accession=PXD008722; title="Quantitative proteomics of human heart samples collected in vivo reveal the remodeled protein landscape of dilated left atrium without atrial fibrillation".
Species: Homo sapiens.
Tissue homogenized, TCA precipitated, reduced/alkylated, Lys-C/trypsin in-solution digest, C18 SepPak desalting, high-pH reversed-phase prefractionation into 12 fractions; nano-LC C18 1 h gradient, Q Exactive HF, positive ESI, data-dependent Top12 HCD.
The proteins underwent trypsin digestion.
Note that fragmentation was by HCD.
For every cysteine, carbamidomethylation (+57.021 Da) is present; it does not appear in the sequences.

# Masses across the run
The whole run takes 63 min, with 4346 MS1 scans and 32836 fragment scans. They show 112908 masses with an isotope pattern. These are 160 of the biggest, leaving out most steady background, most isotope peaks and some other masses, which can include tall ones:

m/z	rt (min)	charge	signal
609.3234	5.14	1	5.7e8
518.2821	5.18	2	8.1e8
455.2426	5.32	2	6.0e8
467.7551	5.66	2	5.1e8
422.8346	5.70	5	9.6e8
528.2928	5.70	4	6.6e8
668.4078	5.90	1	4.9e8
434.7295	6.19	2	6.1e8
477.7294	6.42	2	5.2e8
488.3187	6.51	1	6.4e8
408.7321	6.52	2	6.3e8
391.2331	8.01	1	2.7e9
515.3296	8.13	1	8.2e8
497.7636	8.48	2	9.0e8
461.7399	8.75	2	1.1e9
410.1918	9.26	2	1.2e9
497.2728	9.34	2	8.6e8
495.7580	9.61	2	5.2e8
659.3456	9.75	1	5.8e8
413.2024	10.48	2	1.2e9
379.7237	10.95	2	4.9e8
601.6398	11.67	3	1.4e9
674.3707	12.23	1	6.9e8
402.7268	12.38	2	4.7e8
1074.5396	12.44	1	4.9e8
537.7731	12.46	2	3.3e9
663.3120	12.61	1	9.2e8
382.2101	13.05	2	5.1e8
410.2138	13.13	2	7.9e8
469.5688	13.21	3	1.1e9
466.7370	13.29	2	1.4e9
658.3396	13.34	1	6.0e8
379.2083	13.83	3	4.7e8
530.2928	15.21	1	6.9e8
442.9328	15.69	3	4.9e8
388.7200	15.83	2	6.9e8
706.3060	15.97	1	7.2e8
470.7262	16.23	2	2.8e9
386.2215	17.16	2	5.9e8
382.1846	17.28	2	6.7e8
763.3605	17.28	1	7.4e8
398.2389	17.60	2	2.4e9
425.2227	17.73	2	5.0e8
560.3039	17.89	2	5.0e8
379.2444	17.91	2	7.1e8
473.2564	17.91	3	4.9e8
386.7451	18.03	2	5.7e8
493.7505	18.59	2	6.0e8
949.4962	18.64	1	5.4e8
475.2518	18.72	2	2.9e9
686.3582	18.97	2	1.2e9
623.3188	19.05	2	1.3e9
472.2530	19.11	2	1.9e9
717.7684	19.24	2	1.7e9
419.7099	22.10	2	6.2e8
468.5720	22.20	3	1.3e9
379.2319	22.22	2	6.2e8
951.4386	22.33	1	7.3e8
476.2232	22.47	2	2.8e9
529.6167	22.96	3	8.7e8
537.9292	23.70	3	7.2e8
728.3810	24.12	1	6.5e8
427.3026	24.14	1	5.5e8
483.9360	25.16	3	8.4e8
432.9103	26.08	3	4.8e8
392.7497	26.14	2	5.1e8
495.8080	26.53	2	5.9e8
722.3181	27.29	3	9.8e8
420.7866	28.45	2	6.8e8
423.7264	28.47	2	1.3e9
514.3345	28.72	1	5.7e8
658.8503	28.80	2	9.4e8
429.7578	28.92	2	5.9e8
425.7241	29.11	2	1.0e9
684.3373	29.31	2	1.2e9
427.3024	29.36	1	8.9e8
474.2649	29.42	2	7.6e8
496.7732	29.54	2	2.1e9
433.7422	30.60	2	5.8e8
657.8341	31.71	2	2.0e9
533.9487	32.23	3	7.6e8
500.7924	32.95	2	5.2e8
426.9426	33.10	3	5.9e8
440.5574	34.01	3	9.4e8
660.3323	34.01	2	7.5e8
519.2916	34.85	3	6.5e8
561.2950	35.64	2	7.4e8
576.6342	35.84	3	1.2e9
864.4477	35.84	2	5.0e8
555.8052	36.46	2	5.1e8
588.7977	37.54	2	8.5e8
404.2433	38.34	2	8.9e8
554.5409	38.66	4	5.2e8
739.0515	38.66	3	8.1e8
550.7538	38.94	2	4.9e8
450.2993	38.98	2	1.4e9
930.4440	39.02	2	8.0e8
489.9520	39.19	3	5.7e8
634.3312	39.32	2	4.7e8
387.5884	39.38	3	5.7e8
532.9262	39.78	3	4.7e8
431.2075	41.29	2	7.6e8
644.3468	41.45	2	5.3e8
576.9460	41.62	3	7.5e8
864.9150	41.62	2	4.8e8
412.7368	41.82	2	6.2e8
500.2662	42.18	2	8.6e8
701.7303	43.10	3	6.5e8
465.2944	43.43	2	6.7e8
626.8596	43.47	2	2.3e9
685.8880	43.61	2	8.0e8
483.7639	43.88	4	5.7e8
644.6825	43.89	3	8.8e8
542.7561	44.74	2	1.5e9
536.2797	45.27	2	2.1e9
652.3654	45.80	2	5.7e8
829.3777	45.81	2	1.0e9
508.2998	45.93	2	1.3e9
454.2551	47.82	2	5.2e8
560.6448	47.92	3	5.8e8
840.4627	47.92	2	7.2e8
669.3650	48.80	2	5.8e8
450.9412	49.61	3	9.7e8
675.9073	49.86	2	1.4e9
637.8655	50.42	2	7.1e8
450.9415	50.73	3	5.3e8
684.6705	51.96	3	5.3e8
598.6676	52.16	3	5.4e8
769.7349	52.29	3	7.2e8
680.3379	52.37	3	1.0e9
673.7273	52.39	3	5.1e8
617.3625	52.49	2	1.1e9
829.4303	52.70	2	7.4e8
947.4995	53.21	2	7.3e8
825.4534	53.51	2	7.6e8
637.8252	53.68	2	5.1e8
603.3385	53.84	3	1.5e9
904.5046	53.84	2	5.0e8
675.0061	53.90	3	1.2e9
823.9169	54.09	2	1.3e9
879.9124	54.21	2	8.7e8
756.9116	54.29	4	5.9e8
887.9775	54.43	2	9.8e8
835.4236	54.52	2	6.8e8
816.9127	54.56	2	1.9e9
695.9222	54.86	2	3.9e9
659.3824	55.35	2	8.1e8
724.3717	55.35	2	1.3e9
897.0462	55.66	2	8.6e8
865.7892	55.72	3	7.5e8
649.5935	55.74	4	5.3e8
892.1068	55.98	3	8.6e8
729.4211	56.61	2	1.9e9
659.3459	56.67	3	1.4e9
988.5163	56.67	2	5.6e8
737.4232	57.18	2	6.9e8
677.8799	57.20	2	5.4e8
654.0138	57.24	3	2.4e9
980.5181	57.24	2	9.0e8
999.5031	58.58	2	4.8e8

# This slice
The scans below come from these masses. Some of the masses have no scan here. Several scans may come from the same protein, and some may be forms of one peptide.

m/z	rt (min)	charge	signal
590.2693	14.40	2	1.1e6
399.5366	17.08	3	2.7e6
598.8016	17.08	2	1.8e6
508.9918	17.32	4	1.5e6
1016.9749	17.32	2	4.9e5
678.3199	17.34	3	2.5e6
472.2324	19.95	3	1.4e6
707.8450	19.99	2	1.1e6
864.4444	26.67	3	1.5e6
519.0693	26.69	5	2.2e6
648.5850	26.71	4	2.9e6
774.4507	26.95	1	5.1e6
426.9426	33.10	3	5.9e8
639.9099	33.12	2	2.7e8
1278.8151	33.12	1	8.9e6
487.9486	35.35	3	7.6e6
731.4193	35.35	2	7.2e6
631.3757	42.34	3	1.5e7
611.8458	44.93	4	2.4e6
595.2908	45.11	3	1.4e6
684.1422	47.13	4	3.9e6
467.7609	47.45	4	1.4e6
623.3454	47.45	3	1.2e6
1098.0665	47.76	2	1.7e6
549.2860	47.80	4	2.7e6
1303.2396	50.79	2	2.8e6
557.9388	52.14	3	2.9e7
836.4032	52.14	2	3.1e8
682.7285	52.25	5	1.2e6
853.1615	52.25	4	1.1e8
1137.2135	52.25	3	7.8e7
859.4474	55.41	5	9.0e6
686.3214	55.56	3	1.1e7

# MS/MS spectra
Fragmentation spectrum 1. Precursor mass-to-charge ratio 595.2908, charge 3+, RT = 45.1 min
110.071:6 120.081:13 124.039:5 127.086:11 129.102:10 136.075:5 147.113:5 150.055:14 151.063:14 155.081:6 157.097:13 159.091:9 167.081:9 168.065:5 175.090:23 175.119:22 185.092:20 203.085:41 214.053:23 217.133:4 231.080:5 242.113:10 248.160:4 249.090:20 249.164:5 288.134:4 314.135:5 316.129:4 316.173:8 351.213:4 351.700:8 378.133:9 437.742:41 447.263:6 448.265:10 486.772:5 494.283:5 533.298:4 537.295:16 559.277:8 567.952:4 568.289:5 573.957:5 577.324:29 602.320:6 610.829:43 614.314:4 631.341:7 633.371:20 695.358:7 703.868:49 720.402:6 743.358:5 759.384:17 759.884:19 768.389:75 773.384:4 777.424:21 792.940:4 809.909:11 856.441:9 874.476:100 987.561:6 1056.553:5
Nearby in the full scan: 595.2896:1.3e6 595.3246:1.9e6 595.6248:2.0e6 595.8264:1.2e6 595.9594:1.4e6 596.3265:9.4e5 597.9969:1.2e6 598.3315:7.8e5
Fragment matches: [(175.119, "y1"), (494.283, "y3"), (631.341, "y4"), (316.173, "y4^2"), (486.772, "y7^2"), (537.295, "y8^2"), (610.829, "y9^2"), (703.868, "y10^2"), (768.389, "y11^2"), (249.090, "b2"), (378.133, "b3"), (614.314, "y4-17"), (743.358, "y5-17"), (856.441, "y6-17"), (1056.553, "y8-17"), (602.320, "y9-17^2"), (695.358, "y10-17^2"), (759.384, "y11-18^2"), (759.884, "y11-17^2"), (185.092, "b2-64"), (231.080, "b2-18"), (314.135, "b3-64"), (573.957, "p-64^3"), (288.134, "internal-EW-28"), (316.129, "internal-EW"), (110.071, "imm H"), (120.081, "imm F"), (136.075, "imm Y"), (159.091, "imm W")]
Assignment: TM[+15.9949]EWFTVLEHYRR
Est. probability: 99%
Alternative assignments: none found
Likely also present: AMLPGSPLFTR (2+), giving b2 203.085, y5 633.371, y6 720.402, y7 777.424, y8 874.476, y9 987.561

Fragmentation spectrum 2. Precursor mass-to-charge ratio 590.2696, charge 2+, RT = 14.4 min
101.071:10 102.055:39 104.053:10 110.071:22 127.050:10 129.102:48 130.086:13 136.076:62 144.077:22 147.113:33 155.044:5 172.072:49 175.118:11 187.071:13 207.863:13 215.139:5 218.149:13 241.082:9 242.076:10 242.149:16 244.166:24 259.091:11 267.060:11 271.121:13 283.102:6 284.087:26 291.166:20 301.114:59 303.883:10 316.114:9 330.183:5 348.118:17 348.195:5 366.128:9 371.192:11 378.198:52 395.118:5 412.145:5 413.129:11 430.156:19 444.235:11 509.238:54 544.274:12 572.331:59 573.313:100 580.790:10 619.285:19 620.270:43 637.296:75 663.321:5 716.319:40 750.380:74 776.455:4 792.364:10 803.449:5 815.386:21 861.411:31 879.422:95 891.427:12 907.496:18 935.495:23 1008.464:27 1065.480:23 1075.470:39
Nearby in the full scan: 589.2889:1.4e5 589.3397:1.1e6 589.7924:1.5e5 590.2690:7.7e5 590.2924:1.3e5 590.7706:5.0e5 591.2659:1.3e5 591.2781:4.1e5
Fragment matches: [(147.113, "y1"), (291.166, "y3"), (378.198, "y4"), (509.238, "y5"), (637.296, "y6"), (750.380, "y7"), (879.422, "y8"), (1008.464, "y9"), (1065.480, "y10"), (172.072, "b2"), (301.114, "b3"), (430.156, "b4"), (129.102, "y1-18"), (130.086, "y1-17"), (619.285, "y6-18"), (620.270, "y6-17"), (861.411, "y8-18"), (155.044, "b2-17"), (283.102, "b3-18"), (284.087, "b3-17"), (412.145, "b4-18"), (413.129, "b4-17"), (144.077, "a2"), (187.071, "internal-GQ[+0.9840]"), (241.082, "internal-Q[+0.9840]E-18"), (242.149, "internal-IQ"), (259.091, "internal-Q[+0.9840]E"), (316.114, "internal-GQ[+0.9840]E"), (371.192, "internal-EIQ"), (101.071, "imm Q"), (102.055, "imm E"), (104.053, "imm M")]
Assignment: NGQ[+0.9840]EIQMSGSK
Est. probability: 99%
Alternative assignments: none found

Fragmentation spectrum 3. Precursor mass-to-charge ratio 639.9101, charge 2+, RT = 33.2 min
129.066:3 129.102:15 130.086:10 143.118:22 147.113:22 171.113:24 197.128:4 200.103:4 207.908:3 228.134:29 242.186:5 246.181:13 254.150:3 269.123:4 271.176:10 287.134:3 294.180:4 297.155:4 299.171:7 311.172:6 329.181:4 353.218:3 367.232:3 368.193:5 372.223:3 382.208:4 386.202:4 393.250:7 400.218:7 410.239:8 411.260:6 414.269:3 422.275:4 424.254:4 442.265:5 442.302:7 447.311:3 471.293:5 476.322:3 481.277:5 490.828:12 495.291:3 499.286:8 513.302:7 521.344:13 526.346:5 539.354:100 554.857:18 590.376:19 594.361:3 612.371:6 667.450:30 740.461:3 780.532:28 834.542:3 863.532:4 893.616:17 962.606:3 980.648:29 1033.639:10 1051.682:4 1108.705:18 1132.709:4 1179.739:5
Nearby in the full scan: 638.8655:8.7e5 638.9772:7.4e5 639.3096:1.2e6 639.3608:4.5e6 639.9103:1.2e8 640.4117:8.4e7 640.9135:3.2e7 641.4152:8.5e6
Fragment matches: [(147.113, "y1"), (246.181, "y2"), (442.302, "y4"), (539.354, "y5"), (667.450, "y6"), (780.532, "y7"), (893.616, "y8"), (447.311, "y8^2"), (980.648, "y9"), (490.828, "y9^2"), (1051.682, "y10"), (526.346, "y10^2"), (1108.705, "y11"), (554.857, "y11^2"), (1179.739, "y12"), (590.376, "y12^2"), (171.113, "b2"), (228.134, "b3"), (299.171, "b4"), (386.202, "b5"), (499.286, "b6"), (612.371, "b7"), (740.461, "b8"), (1033.639, "b11"), (1132.709, "b12"), (129.102, "y1-18"), (130.086, "y1-17"), (368.193, "b5-18"), (481.277, "b6-18"), (594.361, "b7-18"), (143.118, "a2"), (271.176, "a4"), (471.293, "a6"), (129.066, "internal-AG"), (197.128, "internal-PV"), (200.103, "internal-AGA"), (242.186, "internal-LK"), (287.134, "internal-AGAS"), (294.180, "internal-PPV"), (329.181, "internal-GASL"), (393.250, "internal-PPVV"), (422.275, "internal-KPPV")]
Assignment: VAGASLLKPPVVK
Est. probability: 99%
Alternative assignments: none found

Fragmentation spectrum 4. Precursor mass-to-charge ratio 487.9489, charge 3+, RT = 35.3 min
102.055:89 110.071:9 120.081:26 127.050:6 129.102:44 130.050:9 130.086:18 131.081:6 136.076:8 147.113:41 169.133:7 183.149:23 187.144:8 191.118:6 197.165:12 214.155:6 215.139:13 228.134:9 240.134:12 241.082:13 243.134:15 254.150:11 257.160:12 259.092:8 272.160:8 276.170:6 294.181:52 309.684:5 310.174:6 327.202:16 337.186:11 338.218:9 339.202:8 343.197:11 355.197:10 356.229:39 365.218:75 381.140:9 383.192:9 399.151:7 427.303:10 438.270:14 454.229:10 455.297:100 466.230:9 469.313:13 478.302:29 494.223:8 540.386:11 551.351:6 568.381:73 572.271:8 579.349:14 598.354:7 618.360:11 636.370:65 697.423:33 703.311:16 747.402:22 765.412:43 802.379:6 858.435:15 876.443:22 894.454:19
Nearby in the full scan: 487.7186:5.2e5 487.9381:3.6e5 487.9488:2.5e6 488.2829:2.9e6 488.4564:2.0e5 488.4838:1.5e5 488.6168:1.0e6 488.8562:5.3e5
Fragment matches: [(147.113, "y1"), (294.181, "y2"), (365.218, "y3"), (478.302, "y4"), (579.349, "y5"), (636.370, "y6"), (765.412, "y7"), (894.454, "y8"), (257.160, "b2"), (356.229, "b3"), (455.297, "b4"), (568.381, "b5"), (697.423, "b6"), (129.102, "y1-18"), (130.086, "y1-17"), (276.170, "y2-18"), (618.360, "y6-18"), (309.684, "y6-18^2"), (310.174, "y6-17^2"), (747.402, "y7-18"), (876.443, "y8-18"), (240.134, "b2-17"), (120.081, "b2-18^2"), (338.218, "b3-18"), (339.202, "b3-17"), (438.270, "b4-17"), (551.351, "b5-17"), (427.303, "a4"), (540.386, "a5"), (187.144, "internal-TI-28"), (215.139, "internal-TI"), (228.134, "internal-QV"), (241.082, "internal-EE-18"), (243.134, "internal-LE"), (254.150, "internal-GTI-18"), (259.092, "internal-EE"), (272.160, "internal-GTI"), (327.202, "internal-QVV"), (343.197, "internal-GTIA"), (102.055, "imm E")]
Assignment: KQVVLEEGTIAFK
Est. probability: 99%
Alternative assignments: none found

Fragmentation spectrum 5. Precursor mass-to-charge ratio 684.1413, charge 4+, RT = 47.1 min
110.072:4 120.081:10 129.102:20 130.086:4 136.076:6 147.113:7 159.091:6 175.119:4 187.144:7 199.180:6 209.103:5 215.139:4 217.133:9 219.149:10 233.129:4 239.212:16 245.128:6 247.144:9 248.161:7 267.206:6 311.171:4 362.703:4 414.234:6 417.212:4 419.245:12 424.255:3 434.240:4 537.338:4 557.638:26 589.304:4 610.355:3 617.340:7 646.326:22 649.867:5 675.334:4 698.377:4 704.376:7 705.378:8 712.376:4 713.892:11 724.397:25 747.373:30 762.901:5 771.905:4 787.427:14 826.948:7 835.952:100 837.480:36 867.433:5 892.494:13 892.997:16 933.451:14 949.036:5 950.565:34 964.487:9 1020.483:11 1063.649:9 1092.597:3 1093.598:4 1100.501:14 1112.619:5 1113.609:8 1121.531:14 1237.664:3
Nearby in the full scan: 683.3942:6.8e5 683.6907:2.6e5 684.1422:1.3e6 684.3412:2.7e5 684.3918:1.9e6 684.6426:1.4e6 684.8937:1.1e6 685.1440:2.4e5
Fragment matches: [(147.113, "y1"), (248.161, "y2"), (434.240, "y3"), (1113.609, "y9"), (649.867, "y11^2"), (713.892, "y12^2"), (787.427, "y13^2"), (835.952, "y14^2"), (557.638, "y14^3"), (892.494, "y15^2"), (949.036, "y16^2"), (414.234, "b4"), (610.355, "b6"), (724.397, "b7"), (362.703, "b7^2"), (837.480, "b8"), (419.245, "b8^2"), (950.565, "b9"), (1063.649, "b10"), (129.102, "y1-18"), (130.086, "y1-17"), (417.212, "y3-17"), (705.378, "y12-17^2"), (826.948, "y14-18^2"), (247.144, "b5-18^2"), (217.133, "internal-PF-28"), (245.128, "internal-PF"), (311.171, "internal-PVN"), (424.255, "internal-PVNL"), (537.338, "internal-PVNLL"), (120.081, "imm F"), (159.091, "imm W"), (892.997, "y15^2 13C")]
Assignment: KVGEPVNLLIPFQGKPRPQ[+0.9840]VTWTK
Est. probability: 75%
Alternative assignments: KVGEPVNLLIPFQ[+0.9840]GKPRPQVTWTK (10%)

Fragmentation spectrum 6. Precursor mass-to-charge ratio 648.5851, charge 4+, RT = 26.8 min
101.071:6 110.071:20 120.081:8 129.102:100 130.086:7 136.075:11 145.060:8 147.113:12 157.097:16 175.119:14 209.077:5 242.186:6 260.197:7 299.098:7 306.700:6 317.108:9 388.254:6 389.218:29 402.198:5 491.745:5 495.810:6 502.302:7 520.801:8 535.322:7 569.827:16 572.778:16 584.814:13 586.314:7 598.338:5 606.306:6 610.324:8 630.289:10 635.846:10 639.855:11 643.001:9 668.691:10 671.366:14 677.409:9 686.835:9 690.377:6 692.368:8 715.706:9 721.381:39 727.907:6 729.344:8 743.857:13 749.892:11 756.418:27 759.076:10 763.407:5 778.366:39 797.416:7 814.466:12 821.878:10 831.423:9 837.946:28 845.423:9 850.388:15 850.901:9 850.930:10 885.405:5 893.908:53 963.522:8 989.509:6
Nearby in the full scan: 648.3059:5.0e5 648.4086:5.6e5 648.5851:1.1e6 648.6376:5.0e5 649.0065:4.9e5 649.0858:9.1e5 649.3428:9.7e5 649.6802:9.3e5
Fragment matches: [(175.119, "y1"), (520.801, "y9^2"), (635.846, "y11^2"), (671.366, "y12^2"), (727.907, "y13^2"), (756.418, "y14^2"), (837.946, "y15^2"), (668.691, "y18^3"), (692.368, "y19^3"), (721.381, "y20^3"), (759.076, "y21^3"), (797.416, "y22^3"), (317.108, "b4"), (299.098, "b4-18"), (110.071, "imm H"), (136.075, "imm Y")]
Assignment: GGSDISASNKYGLATEGTRHTLTVR
Est. probability: 99%
Alternative assignments: none found

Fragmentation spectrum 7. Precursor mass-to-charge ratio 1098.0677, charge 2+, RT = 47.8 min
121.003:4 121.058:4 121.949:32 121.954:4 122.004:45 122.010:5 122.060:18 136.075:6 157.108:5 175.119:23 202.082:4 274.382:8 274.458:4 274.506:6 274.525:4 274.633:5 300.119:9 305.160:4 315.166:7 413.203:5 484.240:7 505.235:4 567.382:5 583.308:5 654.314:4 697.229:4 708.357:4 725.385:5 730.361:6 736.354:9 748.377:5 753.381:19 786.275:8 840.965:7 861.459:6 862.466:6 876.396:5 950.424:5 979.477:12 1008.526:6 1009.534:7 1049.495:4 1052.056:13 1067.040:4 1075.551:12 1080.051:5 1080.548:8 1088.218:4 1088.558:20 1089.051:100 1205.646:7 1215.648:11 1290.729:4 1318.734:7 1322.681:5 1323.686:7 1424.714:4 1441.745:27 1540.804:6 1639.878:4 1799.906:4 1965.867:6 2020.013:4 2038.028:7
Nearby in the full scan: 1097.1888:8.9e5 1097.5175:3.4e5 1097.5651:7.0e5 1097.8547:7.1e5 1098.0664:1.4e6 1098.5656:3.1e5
Fragment matches: [(175.119, "y1"), (876.396, "y7"), (1215.648, "y10"), (1441.745, "y12"), (1540.804, "y13"), (1639.878, "y14"), (1799.906, "y15"), (2038.028, "y17"), (654.314, "b5"), (753.381, "b6"), (979.477, "b8"), (1205.646, "b10"), (1318.734, "b11"), (2020.013, "b17"), (157.108, "y1-18"), (305.160, "y2-17"), (1424.714, "y12-17"), (736.354, "b6-17"), (725.385, "a6"), (1290.729, "a11"), (1088.558, "p-18^2"), (1089.051, "p-17^2"), (136.075, "imm Y")]
Assignment: RTHCVVPELIIGNGYYFR via the M+1 peak
Est. probability: 99%
Alternative assignments: none found

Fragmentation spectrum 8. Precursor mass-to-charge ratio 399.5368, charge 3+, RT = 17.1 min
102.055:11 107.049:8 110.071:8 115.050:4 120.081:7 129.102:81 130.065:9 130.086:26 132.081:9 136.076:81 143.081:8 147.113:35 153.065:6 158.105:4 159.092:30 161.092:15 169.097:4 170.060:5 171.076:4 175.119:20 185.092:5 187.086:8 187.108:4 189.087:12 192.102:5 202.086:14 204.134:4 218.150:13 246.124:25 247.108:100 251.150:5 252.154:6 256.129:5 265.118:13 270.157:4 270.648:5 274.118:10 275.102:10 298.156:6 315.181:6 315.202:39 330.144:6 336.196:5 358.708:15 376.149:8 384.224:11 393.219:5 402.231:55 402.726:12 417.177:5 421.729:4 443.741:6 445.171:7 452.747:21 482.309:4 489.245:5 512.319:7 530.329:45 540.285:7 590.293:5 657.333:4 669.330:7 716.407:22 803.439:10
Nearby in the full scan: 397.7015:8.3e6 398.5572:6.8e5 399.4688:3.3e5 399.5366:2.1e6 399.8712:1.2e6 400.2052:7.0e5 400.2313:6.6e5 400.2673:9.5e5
Fragment matches: [(147.113, "y1"), (218.150, "y2"), (315.202, "y3"), (158.105, "y3^2"), (402.231, "y4"), (530.329, "y5"), (716.407, "y6"), (358.708, "y6^2"), (803.439, "y7"), (452.747, "y8^2"), (129.102, "y1-18"), (130.086, "y1-17"), (384.224, "y4-18"), (512.319, "y5-18"), (393.219, "y7-18^2"), (443.741, "y8-18^2"), (275.102, "b2-18"), (376.149, "b3-18"), (102.055, "a1"), (265.118, "a2"), (161.092, "internal-TS-28"), (169.097, "internal-PA"), (171.076, "internal-TS-18"), (185.092, "internal-SP"), (189.087, "internal-TS"), (246.124, "internal-SW-28"), (256.129, "internal-SPA"), (274.118, "internal-SW"), (315.181, "internal-WK"), (489.245, "internal-SWKS"), (136.076, "imm Y"), (159.092, "imm W")]
Assignment: EYTSWKSPAK
Est. probability: 99%
Alternative assignments: none found

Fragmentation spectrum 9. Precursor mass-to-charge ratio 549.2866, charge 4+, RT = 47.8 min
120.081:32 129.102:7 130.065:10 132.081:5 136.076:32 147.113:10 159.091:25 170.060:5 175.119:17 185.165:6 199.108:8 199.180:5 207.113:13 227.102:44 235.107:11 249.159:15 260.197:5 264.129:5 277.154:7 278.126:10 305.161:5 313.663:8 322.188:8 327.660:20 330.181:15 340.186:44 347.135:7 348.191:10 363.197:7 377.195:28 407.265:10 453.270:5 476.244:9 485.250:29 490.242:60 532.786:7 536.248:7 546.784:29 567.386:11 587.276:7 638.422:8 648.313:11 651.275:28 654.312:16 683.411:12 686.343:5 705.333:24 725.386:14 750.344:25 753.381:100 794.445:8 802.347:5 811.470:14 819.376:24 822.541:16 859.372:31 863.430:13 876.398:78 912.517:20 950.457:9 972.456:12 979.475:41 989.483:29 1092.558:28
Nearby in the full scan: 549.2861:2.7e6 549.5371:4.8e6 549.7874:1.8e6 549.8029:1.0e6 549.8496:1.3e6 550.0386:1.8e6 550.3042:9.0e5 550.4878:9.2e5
Fragment matches: [(175.119, "y1"), (322.188, "y2"), (485.250, "y3"), (648.313, "y4"), (705.333, "y5"), (819.376, "y6"), (876.398, "y7"), (989.483, "y8"), (278.126, "b4^2"), (654.312, "b5"), (327.660, "b5^2"), (753.381, "b6"), (377.195, "b6^2"), (979.475, "b8"), (490.242, "b8^2"), (1092.558, "b9"), (546.784, "b9^2"), (305.161, "y2-17"), (802.347, "y6-17"), (859.372, "y7-17"), (972.456, "y8-17"), (725.386, "a6"), (199.108, "internal-PE-28"), (227.102, "internal-PE"), (340.186, "internal-PEL"), (453.270, "internal-PELI"), (120.081, "imm F"), (136.076, "imm Y")]
Assignment: RTHCVVPELIIGNGYYFR
Est. probability: 99%
Alternative assignments: none found
Likely also present: YLAIAPPIIK (2+), giving y1 147.113, y2 260.197, b2 277.154, b3 348.191, y5 567.386, y6 638.422, y8 822.541

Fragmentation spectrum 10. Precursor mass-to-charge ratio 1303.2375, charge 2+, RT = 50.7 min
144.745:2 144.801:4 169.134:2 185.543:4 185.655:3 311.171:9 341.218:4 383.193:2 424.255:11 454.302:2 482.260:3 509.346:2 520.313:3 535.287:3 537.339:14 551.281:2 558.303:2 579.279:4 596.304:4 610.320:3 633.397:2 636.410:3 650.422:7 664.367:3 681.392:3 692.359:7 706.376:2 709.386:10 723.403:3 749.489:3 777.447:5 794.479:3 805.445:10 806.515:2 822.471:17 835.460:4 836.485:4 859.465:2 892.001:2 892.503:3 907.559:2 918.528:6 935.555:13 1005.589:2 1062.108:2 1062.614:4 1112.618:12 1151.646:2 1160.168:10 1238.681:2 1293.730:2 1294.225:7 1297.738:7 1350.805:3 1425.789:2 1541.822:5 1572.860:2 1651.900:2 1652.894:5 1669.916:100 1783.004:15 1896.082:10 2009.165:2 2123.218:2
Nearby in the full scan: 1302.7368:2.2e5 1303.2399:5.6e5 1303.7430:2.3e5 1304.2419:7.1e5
Fragment matches: [(535.287, "y4"), (859.465, "y7"), (1112.618, "y9"), (1297.738, "y11"), (1425.789, "y12"), (1572.860, "y13"), (1669.916, "y14"), (835.460, "y14^2"), (1783.004, "y15"), (892.001, "y15^2"), (1896.082, "y16"), (2009.165, "y17"), (2123.218, "y18"), (1062.108, "y18^2"), (1160.168, "y20^2"), (383.193, "b4"), (482.260, "b5"), (596.304, "b6"), (709.386, "b7"), (822.471, "b8"), (935.555, "b9"), (1651.900, "y14-18"), (1652.894, "y14-17"), (1151.646, "y20-17^2"), (579.279, "b6-17"), (692.359, "b7-17"), (805.445, "b8-17"), (918.528, "b9-17"), (681.392, "a7"), (794.479, "a8"), (907.559, "a9"), (1293.730, "p-18^2"), (1294.225, "p-17^2"), (311.171, "internal-PVN"), (341.218, "internal-NLL"), (424.255, "internal-PVNL"), (454.302, "internal-NLLI"), (537.339, "internal-PVNLL"), (558.303, "internal-PFQGK"), (650.422, "internal-PVNLLI"), (892.503, "y15^2 13C"), (1062.614, "y18^2 13C")]
Assignment: VGEPVNLLIPFQGKPRPQVTWTK via the M+1 peak
Est. probability: 99%
Alternative assignments: none found

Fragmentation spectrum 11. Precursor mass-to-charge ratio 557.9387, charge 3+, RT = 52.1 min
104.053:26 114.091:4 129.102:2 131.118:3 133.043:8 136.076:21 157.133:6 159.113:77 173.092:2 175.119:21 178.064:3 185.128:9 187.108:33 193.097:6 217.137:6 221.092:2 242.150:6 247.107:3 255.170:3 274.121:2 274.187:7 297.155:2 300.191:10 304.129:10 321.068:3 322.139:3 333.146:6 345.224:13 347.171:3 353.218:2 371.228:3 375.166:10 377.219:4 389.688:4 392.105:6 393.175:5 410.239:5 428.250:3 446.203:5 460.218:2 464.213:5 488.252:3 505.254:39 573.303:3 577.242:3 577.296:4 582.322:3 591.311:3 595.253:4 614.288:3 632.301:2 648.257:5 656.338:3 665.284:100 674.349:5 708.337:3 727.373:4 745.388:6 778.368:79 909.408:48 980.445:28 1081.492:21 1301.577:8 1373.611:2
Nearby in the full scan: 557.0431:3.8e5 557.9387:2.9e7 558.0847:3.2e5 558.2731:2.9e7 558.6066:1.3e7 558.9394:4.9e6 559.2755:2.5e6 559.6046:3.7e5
Fragment matches: [(175.119, "y1"), (274.187, "y2"), (345.224, "y3"), (505.254, "y4"), (665.284, "y5"), (333.146, "y5^2"), (778.368, "y6"), (389.688, "y6^2"), (909.408, "y7"), (980.445, "y8"), (1081.492, "y9"), (1301.577, "y11"), (187.108, "b2"), (300.191, "b3"), (371.228, "b4"), (428.250, "b5"), (591.311, "b6"), (648.257, "y5-17"), (353.218, "b4-18"), (410.239, "b5-18"), (573.303, "b6-18"), (674.349, "b7-18"), (745.388, "b8-18"), (159.113, "a2"), (157.133, "internal-IA-28"), (173.092, "internal-TA"), (185.128, "internal-IA"), (193.097, "internal-GY-28"), (221.092, "internal-GY"), (242.150, "internal-IAG"), (274.121, "internal-LC"), (304.129, "internal-GYT-18"), (321.068, "internal-CC"), (322.139, "internal-GYT"), (392.105, "internal-CCA"), (393.175, "internal-AGYT"), (104.053, "imm M"), (133.043, "imm C(cam)"), (136.076, "imm Y")]
Assignment: SVIAGYTAMLCCAVR
Est. probability: 99%
Alternative assignments: none found

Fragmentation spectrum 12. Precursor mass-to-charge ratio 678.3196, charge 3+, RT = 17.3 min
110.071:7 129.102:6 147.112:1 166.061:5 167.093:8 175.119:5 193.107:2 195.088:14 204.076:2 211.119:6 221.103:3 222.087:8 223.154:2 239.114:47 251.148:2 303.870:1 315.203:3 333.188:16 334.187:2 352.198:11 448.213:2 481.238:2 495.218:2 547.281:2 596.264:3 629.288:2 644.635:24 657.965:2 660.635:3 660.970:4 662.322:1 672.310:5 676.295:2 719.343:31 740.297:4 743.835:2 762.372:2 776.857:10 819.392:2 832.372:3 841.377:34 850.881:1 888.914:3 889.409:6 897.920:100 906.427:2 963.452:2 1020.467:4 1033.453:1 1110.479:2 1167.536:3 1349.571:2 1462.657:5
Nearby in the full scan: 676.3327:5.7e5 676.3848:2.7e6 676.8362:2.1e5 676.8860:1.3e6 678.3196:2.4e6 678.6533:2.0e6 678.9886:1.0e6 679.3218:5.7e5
Fragment matches: [(175.119, "y1"), (333.188, "y3"), (448.213, "y4"), (547.281, "y5"), (762.372, "y7"), (819.392, "y8"), (906.427, "y9"), (963.452, "y10"), (1020.467, "y11"), (1167.536, "y12"), (662.322, "y13^2"), (719.343, "y14^2"), (776.857, "y15^2"), (841.377, "y16^2"), (897.920, "y17^2"), (644.635, "y18^3"), (239.114, "b2"), (352.198, "b3"), (481.238, "b4"), (596.264, "b5"), (743.835, "b14^2"), (850.881, "b16^2"), (832.372, "y16-18^2"), (888.914, "y17-18^2"), (221.103, "b2-18"), (334.187, "b3-18"), (211.119, "a2"), (672.310, "p-18^3"), (223.154, "internal-HL-28"), (251.148, "internal-HL"), (495.218, "internal-HLEN[+0.9840]"), (110.071, "imm H"), (889.409, "y17-18^2 13C")]
Assignment: THLEN[+0.9840]NRFGGSGSQVDSAR
Est. probability: 99%
Alternative assignments: none found

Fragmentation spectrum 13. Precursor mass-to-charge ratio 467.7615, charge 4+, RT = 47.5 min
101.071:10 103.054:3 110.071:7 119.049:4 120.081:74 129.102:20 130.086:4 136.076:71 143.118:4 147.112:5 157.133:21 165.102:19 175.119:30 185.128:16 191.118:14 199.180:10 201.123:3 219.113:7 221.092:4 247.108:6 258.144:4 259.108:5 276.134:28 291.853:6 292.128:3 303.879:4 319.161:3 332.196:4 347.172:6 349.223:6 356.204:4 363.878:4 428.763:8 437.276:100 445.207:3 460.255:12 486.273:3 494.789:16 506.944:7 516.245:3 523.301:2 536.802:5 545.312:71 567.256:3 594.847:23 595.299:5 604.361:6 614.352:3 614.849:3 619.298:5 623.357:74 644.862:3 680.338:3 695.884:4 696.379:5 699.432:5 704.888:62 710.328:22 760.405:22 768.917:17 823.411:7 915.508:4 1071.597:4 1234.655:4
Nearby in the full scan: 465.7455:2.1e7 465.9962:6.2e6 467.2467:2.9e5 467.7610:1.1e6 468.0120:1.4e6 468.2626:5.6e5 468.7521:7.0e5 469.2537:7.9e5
Fragment matches: [(175.119, "y1"), (604.361, "y5"), (437.276, "y7^2"), (291.853, "y7^3"), (494.789, "y8^2"), (545.312, "y9^2"), (363.878, "y9^3"), (594.847, "y10^2"), (623.357, "y11^2"), (704.888, "y12^2"), (768.917, "y13^2"), (185.128, "b2"), (332.196, "b3"), (460.255, "b4"), (680.338, "b6"), (428.763, "y7-17^2"), (486.273, "y8-17^2"), (536.802, "y9-17^2"), (614.352, "y11-18^2"), (614.849, "y11-17^2"), (695.884, "y12-18^2"), (696.379, "y12-17^2"), (760.405, "y13-17^2"), (157.133, "a2"), (191.118, "internal-AF-28"), (201.123, "internal-VT"), (219.113, "internal-AF"), (221.092, "internal-YG"), (258.144, "internal-GVT"), (276.134, "internal-FQ"), (292.128, "internal-QY"), (347.172, "internal-AFQ"), (101.071, "imm Q"), (120.081, "imm F"), (136.076, "imm Y")]
Assignment: IAFQYGVTDLRGMLKR
Est. probability: 99%
Alternative assignments: none found

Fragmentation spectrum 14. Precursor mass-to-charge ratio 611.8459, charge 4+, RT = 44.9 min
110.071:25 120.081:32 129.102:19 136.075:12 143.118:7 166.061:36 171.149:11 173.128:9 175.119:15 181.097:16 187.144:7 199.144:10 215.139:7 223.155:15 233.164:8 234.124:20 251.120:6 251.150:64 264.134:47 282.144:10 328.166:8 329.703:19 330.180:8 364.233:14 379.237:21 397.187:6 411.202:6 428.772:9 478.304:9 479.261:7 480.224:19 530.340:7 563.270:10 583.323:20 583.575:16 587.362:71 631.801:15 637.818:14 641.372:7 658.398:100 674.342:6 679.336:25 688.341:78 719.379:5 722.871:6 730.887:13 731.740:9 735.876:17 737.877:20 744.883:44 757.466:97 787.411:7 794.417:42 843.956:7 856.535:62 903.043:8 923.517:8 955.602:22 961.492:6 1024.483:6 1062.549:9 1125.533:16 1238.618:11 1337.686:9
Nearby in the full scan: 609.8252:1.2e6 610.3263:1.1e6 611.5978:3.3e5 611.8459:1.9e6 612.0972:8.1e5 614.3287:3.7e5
Fragment matches: [(175.119, "y1"), (530.340, "y4"), (587.362, "y5"), (658.398, "y6"), (329.703, "y6^2"), (757.466, "y7"), (379.237, "y7^2"), (856.535, "y8"), (428.772, "y8^2"), (955.602, "y9"), (478.304, "y9^2"), (903.043, "y17^2"), (731.740, "y20^3"), (583.323, "y21^4"), (251.150, "b2"), (364.233, "b3"), (479.261, "b4"), (397.187, "b7^2"), (1062.549, "b9"), (637.818, "b11^2"), (688.341, "b12^2"), (744.883, "b13^2"), (794.417, "b14^2"), (843.956, "b15^2"), (641.372, "y6-17"), (679.336, "b12-18^2"), (735.876, "b13-18^2"), (223.155, "a2"), (171.149, "internal-VV-28"), (187.144, "internal-TI-28"), (199.144, "internal-VV"), (215.139, "internal-TI"), (110.071, "imm H"), (583.575, "y21^4 13C")]
Assignment: IHLDCPGRIPDTIVVVAGNKLR via the M+1 peak
Est. probability: 99%
Alternative assignments: none found

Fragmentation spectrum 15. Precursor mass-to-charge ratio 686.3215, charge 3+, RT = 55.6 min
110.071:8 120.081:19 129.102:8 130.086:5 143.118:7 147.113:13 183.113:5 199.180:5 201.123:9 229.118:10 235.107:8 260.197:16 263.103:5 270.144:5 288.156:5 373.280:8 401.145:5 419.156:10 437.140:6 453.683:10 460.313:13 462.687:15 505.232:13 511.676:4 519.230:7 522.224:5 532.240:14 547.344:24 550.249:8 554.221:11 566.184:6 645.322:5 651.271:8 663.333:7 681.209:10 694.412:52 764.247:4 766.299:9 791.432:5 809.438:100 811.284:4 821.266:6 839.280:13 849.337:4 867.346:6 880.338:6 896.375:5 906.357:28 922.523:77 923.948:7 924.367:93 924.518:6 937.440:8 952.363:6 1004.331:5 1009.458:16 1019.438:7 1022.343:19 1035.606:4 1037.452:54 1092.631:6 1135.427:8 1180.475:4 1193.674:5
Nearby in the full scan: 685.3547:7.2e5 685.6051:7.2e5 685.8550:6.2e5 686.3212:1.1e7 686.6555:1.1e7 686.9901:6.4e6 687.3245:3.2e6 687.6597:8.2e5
Fragment matches: [(147.113, "y1"), (260.197, "y2"), (373.280, "y3"), (460.313, "y4"), (547.344, "y5"), (694.412, "y6"), (809.438, "y7"), (922.523, "y8"), (1035.606, "y9"), (1092.631, "y10"), (1193.674, "y11"), (201.123, "b2"), (1022.343, "b9"), (511.676, "b9^2"), (1135.427, "b10"), (129.102, "y1-18"), (130.086, "y1-17"), (791.432, "y7-18"), (183.113, "b2-18"), (651.271, "b6-98"), (766.299, "b7-98"), (867.346, "b8-98"), (924.367, "b9-98"), (1004.331, "b9-18"), (462.687, "b9-98^2"), (1037.452, "b10-98"), (519.230, "b10-98^2"), (288.156, "a3"), (229.118, "internal-LD"), (235.107, "internal-FS"), (263.103, "internal-DF"), (110.071, "imm H"), (120.081, "imm F")]
Assignment: ISDS[+79.9663]HEDTGILDFSSLLK
Est. probability: 70%
Alternative assignments: IS[+79.9663]DSHEDTGILDFSSLLK (25%)

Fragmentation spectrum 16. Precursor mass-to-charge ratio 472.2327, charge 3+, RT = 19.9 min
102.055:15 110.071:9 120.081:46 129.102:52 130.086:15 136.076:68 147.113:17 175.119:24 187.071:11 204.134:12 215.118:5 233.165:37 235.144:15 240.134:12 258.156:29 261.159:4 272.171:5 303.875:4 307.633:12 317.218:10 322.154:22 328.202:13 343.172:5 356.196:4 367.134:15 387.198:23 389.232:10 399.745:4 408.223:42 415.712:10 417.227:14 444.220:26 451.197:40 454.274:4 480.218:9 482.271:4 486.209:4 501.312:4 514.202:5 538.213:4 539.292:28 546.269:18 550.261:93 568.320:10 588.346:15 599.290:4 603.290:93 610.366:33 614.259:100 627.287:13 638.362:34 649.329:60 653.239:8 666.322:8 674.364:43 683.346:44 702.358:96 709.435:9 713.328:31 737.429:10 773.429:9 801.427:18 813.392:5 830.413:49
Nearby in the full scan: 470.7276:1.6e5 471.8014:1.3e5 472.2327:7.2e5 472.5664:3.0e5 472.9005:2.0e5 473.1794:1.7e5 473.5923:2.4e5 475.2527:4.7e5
Fragment matches: [(175.119, "y1"), (322.154, "y2"), (451.197, "y3"), (614.259, "y4"), (307.633, "y4^2"), (713.328, "y5"), (417.227, "b3"), (546.269, "b4"), (603.290, "b5"), (702.358, "b6"), (801.427, "b7"), (258.156, "y2-64"), (387.198, "y3-64"), (550.261, "y4-64"), (649.329, "y5-64"), (482.271, "b4-64"), (539.292, "b5-64"), (638.362, "b6-64"), (343.172, "b6-17^2"), (737.429, "b7-64"), (389.232, "a3"), (674.364, "a6"), (773.429, "a7"), (102.055, "imm E"), (136.076, "imm Y")]
Assignment: RM[+15.9949]IEGVVYEM[+15.9949]R
Est. probability: 99%
Alternative assignments: none found

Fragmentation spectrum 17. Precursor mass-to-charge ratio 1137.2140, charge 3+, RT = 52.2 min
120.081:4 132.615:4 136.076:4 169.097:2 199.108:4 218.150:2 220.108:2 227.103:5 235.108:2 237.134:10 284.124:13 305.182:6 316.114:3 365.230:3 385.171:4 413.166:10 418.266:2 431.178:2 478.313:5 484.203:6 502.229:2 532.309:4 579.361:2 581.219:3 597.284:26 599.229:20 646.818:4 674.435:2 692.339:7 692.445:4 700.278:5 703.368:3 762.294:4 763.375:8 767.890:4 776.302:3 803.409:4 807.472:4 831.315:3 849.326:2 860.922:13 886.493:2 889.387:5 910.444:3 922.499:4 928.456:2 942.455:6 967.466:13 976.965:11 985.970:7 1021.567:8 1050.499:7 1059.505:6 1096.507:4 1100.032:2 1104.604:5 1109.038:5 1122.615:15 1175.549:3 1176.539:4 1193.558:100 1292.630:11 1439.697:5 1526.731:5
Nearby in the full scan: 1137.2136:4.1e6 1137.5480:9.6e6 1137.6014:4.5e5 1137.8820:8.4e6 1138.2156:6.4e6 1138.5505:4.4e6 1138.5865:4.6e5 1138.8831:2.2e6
Fragment matches: [(218.150, "y2"), (305.182, "y3"), (418.266, "y4"), (532.309, "y5"), (692.339, "y6"), (763.375, "y7"), (910.444, "y8"), (967.466, "y9"), (1096.507, "y10"), (1193.558, "y11"), (597.284, "y11^2"), (1292.630, "y12"), (646.818, "y12^2"), (1439.697, "y13"), (1526.731, "y14"), (237.134, "b2"), (365.230, "b3"), (478.313, "b4"), (579.361, "b5"), (692.445, "b6"), (807.472, "b7"), (922.499, "b8"), (1021.567, "b9"), (1122.615, "b10"), (703.368, "b13^2"), (767.890, "b14^2"), (803.409, "b15^2"), (860.922, "b16^2"), (942.455, "b17^2"), (985.970, "b18^2"), (1059.505, "b19^2"), (1109.038, "b20^2"), (1175.549, "y11-18"), (1176.539, "y11-17"), (674.435, "b6-18"), (1104.604, "b10-18"), (976.965, "b18-18^2"), (1050.499, "b19-18^2"), (1100.032, "b20-18^2"), (169.097, "internal-PA"), (199.108, "internal-TP"), (227.103, "internal-PE"), (235.108, "internal-SF"), (284.124, "internal-PAD"), (316.114, "internal-ADE"), (385.171, "internal-TPAD"), (413.166, "internal-PADE"), (431.178, "internal-DDVT"), (484.203, "internal-PADEA"), (502.229, "internal-PEGFA"), (599.229, "internal-PADEAD"), (120.081, "imm F"), (136.076, "imm Y")]
Assignment: VHKLTIDDVTPADEADYSFVPEGFACNLSAK
Est. probability: 99%
Alternative assignments: none found

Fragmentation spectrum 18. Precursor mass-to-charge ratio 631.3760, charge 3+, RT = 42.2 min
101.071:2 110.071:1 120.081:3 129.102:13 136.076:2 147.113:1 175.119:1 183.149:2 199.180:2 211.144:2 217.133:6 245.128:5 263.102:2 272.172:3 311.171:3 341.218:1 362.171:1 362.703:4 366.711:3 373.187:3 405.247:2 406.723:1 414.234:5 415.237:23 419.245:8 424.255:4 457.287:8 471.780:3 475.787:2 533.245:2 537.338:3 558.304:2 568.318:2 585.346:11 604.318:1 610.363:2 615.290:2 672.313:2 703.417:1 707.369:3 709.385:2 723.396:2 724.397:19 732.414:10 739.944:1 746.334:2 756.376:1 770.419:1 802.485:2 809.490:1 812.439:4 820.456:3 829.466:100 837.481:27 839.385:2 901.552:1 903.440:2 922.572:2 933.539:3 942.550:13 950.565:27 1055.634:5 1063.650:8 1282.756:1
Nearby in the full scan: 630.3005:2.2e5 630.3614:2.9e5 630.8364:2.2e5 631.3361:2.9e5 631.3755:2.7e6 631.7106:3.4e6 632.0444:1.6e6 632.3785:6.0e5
Fragment matches: [(175.119, "y1"), (272.172, "y2"), (457.287, "y4"), (585.346, "y5"), (732.414, "y6"), (366.711, "y6^2"), (829.466, "y7"), (415.237, "y7^2"), (942.550, "y8"), (471.780, "y8^2"), (1055.634, "y9"), (1282.756, "y11"), (739.944, "y13^2"), (414.234, "b4"), (724.397, "b7"), (362.703, "b7^2"), (837.481, "b8"), (419.245, "b8^2"), (950.565, "b9"), (475.787, "b9^2"), (1063.650, "b10"), (568.318, "y5-17"), (812.439, "y7-17"), (406.723, "y7-17^2"), (211.144, "b2-17"), (707.369, "b7-17"), (820.456, "b8-17"), (933.539, "b9-17"), (809.490, "a8"), (922.572, "a9"), (217.133, "internal-PF-28"), (245.128, "internal-PF"), (311.171, "internal-PVN"), (341.218, "internal-NLL"), (373.187, "internal-PFQ"), (424.255, "internal-PVNL"), (537.338, "internal-PVNLL"), (558.304, "internal-PFQGK"), (101.071, "imm Q"), (120.081, "imm F")]
Assignment: KVGEPVNLLIPFQGKPR
Est. probability: 99%
Alternative assignments: none found

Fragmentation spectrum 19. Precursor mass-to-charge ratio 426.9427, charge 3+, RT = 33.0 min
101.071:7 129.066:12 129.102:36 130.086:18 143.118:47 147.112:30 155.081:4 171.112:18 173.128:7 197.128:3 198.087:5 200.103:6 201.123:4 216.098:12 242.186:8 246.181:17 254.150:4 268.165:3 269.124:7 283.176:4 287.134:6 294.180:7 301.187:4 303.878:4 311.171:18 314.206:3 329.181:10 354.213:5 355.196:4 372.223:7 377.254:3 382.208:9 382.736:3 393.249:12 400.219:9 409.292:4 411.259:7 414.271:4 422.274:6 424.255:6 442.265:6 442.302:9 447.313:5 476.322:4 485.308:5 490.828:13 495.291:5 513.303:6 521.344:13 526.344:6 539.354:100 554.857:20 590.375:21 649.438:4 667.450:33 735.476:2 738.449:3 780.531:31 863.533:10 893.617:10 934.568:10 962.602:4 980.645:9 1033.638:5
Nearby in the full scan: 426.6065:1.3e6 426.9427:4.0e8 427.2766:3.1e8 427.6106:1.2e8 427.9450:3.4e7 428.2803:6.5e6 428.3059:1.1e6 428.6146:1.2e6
The same neutral mass as scan 3, at another charge and at about the same time. Shared peaks include that scan's y7, y8, y8^2, y9, y9^2, y10^2, y11^2 and y12^2.
Fragment matches: [(147.112, "y1"), (246.181, "y2"), (173.128, "y3^2"), (442.302, "y4"), (539.354, "y5"), (667.450, "y6"), (780.531, "y7"), (893.617, "y8"), (447.313, "y8^2"), (980.645, "y9"), (490.828, "y9^2"), (526.344, "y10^2"), (554.857, "y11^2"), (590.375, "y12^2"), (171.112, "b2"), (934.568, "b10"), (1033.638, "b11"), (129.102, "y1-18"), (130.086, "y1-17"), (143.118, "a2"), (101.071, "internal-AG-28"), (129.066, "internal-AG"), (197.128, "internal-PV"), (198.087, "internal-GAS-18"), (200.103, "internal-AGA"), (201.123, "internal-SL"), (216.098, "internal-GAS"), (242.186, "internal-LK"), (287.134, "internal-AGAS"), (294.180, "internal-PPV"), (314.206, "internal-SLL"), (329.181, "internal-GASL"), (393.249, "internal-PPVV"), (422.274, "internal-KPPV")]
Assignment: VAGASLLKPPVVK
Est. probability: 99%
Alternative assignments: none found

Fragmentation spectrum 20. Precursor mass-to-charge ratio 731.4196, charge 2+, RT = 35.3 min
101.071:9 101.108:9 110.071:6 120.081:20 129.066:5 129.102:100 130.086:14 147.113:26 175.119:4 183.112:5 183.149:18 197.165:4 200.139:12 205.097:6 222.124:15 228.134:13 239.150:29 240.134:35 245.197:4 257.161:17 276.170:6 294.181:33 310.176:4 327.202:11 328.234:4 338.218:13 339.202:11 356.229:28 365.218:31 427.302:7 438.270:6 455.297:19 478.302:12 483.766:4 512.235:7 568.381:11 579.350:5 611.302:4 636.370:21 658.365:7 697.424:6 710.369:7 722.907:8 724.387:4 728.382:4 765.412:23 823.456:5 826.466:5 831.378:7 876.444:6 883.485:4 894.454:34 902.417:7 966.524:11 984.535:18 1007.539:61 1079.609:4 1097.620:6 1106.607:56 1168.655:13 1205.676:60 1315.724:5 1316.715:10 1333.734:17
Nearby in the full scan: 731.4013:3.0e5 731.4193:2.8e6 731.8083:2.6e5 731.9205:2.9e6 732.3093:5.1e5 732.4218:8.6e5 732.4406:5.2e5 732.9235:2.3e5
The same neutral mass as scan 4, at another charge and at about the same time. The peaks in common include that scan's y1, y2, y3, y4, y5, y6, y7 and y8.
Fragment matches: [(147.113, "y1"), (294.181, "y2"), (365.218, "y3"), (478.302, "y4"), (579.350, "y5"), (636.370, "y6"), (765.412, "y7"), (894.454, "y8"), (1007.539, "y9"), (1106.607, "y10"), (1205.676, "y11"), (1333.734, "y12"), (257.161, "b2"), (356.229, "b3"), (455.297, "b4"), (568.381, "b5"), (697.424, "b6"), (826.466, "b7"), (883.485, "b8"), (984.535, "b9"), (1097.620, "b10"), (1168.655, "b11"), (1315.724, "b12"), (658.365, "b12^2"), (129.102, "y1-18"), (130.086, "y1-17"), (276.170, "y2-18"), (310.176, "y6-17^2"), (876.444, "y8-18"), (1316.715, "y12-17"), (239.150, "b2-18"), (240.134, "b2-17"), (338.218, "b3-18"), (339.202, "b3-17"), (438.270, "b4-17"), (966.524, "b9-18"), (483.766, "b9-18^2"), (1079.609, "b10-18"), (101.108, "a1"), (328.234, "a3"), (427.302, "a4"), (722.907, "p-17^2"), (200.139, "internal-QV-28"), (228.134, "internal-QV"), (327.202, "internal-QVV"), (101.071, "imm Q"), (120.081, "imm F")]
Assignment: KQVVLEEGTIAFK
Est. probability: 99%
Alternative assignments: none found

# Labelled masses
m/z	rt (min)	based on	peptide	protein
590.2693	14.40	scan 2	NGQ[+0.9840]EIQMSGSK	MYBPC3
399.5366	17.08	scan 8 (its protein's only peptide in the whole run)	EYTSWKSPAK	DTNA (rests on one peptide)
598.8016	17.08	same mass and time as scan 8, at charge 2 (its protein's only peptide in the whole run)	EYTSWKSPAK	DTNA (rests on one peptide)
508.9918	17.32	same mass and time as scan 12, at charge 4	THLEN[+0.9840]NRFGGSGSQVDSAR	PSMD2
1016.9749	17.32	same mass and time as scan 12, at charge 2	THLEN[+0.9840]NRFGGSGSQVDSAR	PSMD2
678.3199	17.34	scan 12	THLEN[+0.9840]NRFGGSGSQVDSAR	PSMD2
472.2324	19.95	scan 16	RM[+15.9949]IEGVVYEM[+15.9949]R	MYBPC3
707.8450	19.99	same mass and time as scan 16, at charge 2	RM[+15.9949]IEGVVYEM[+15.9949]R	MYBPC3
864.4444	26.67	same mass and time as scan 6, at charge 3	GGSDISASNKYGLATEGTRHTLTVR	MYBPC3
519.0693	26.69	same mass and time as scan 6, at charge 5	GGSDISASNKYGLATEGTRHTLTVR	MYBPC3
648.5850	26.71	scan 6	GGSDISASNKYGLATEGTRHTLTVR	MYBPC3
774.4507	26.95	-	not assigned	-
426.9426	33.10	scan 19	VAGASLLKPPVVK	MYBPC3
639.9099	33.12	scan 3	VAGASLLKPPVVK	MYBPC3
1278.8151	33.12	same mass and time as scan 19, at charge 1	VAGASLLKPPVVK	MYBPC3
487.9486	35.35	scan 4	KQVVLEEGTIAFK	CD36
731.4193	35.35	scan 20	KQVVLEEGTIAFK	CD36
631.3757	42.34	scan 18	KVGEPVNLLIPFQGKPR	MYBPC3
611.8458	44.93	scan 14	IHLDCPGRIPDTIVVVAGNKLR via the M+1 peak	MYBPC3
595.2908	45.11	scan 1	TM[+15.9949]EWFTVLEHYRR	MYBPC3
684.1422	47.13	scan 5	KVGEPVNLLIPFQGKPRPQ[+0.9840]VTWTK (site uncertain)	MYBPC3
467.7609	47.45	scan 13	IAFQYGVTDLRGMLKR	MYBPC3
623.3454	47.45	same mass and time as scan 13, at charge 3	IAFQYGVTDLRGMLKR	MYBPC3
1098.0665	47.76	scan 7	RTHCVVPELIIGNGYYFR via the M+1 peak	MYBPC3
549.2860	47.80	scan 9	RTHCVVPELIIGNGYYFR	MYBPC3
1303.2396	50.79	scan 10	VGEPVNLLIPFQGKPRPQVTWTK via the M+1 peak	MYBPC3
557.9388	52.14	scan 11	SVIAGYTAMLCCAVR	MYBPC3
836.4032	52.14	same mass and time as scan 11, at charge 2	SVIAGYTAMLCCAVR	MYBPC3
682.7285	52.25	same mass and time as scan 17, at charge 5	VHKLTIDDVTPADEADYSFVPEGFACNLSAK	MYBPC3
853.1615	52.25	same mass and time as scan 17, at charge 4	VHKLTIDDVTPADEADYSFVPEGFACNLSAK	MYBPC3
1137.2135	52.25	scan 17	VHKLTIDDVTPADEADYSFVPEGFACNLSAK	MYBPC3
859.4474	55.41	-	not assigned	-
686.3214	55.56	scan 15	ISDS[+79.9663]HEDTGILDFSSLLK (site uncertain)	MYBPC3

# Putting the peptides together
- Scans 1, 2, 3, 5, 6, 7, 9, 10, 11, 13, 14, 15, 16, 17, 18 and 19: 14 peptides of Myosin-binding protein C, cardiac-type (MYBPC3, Q14896). These scans cover residues 45-69, 178-190, 283-300, 336-351, 399-409, 598-628, 647-668, 835-845, 986-1009, 1109-1138 and 1191-1205 of its 1274 residues.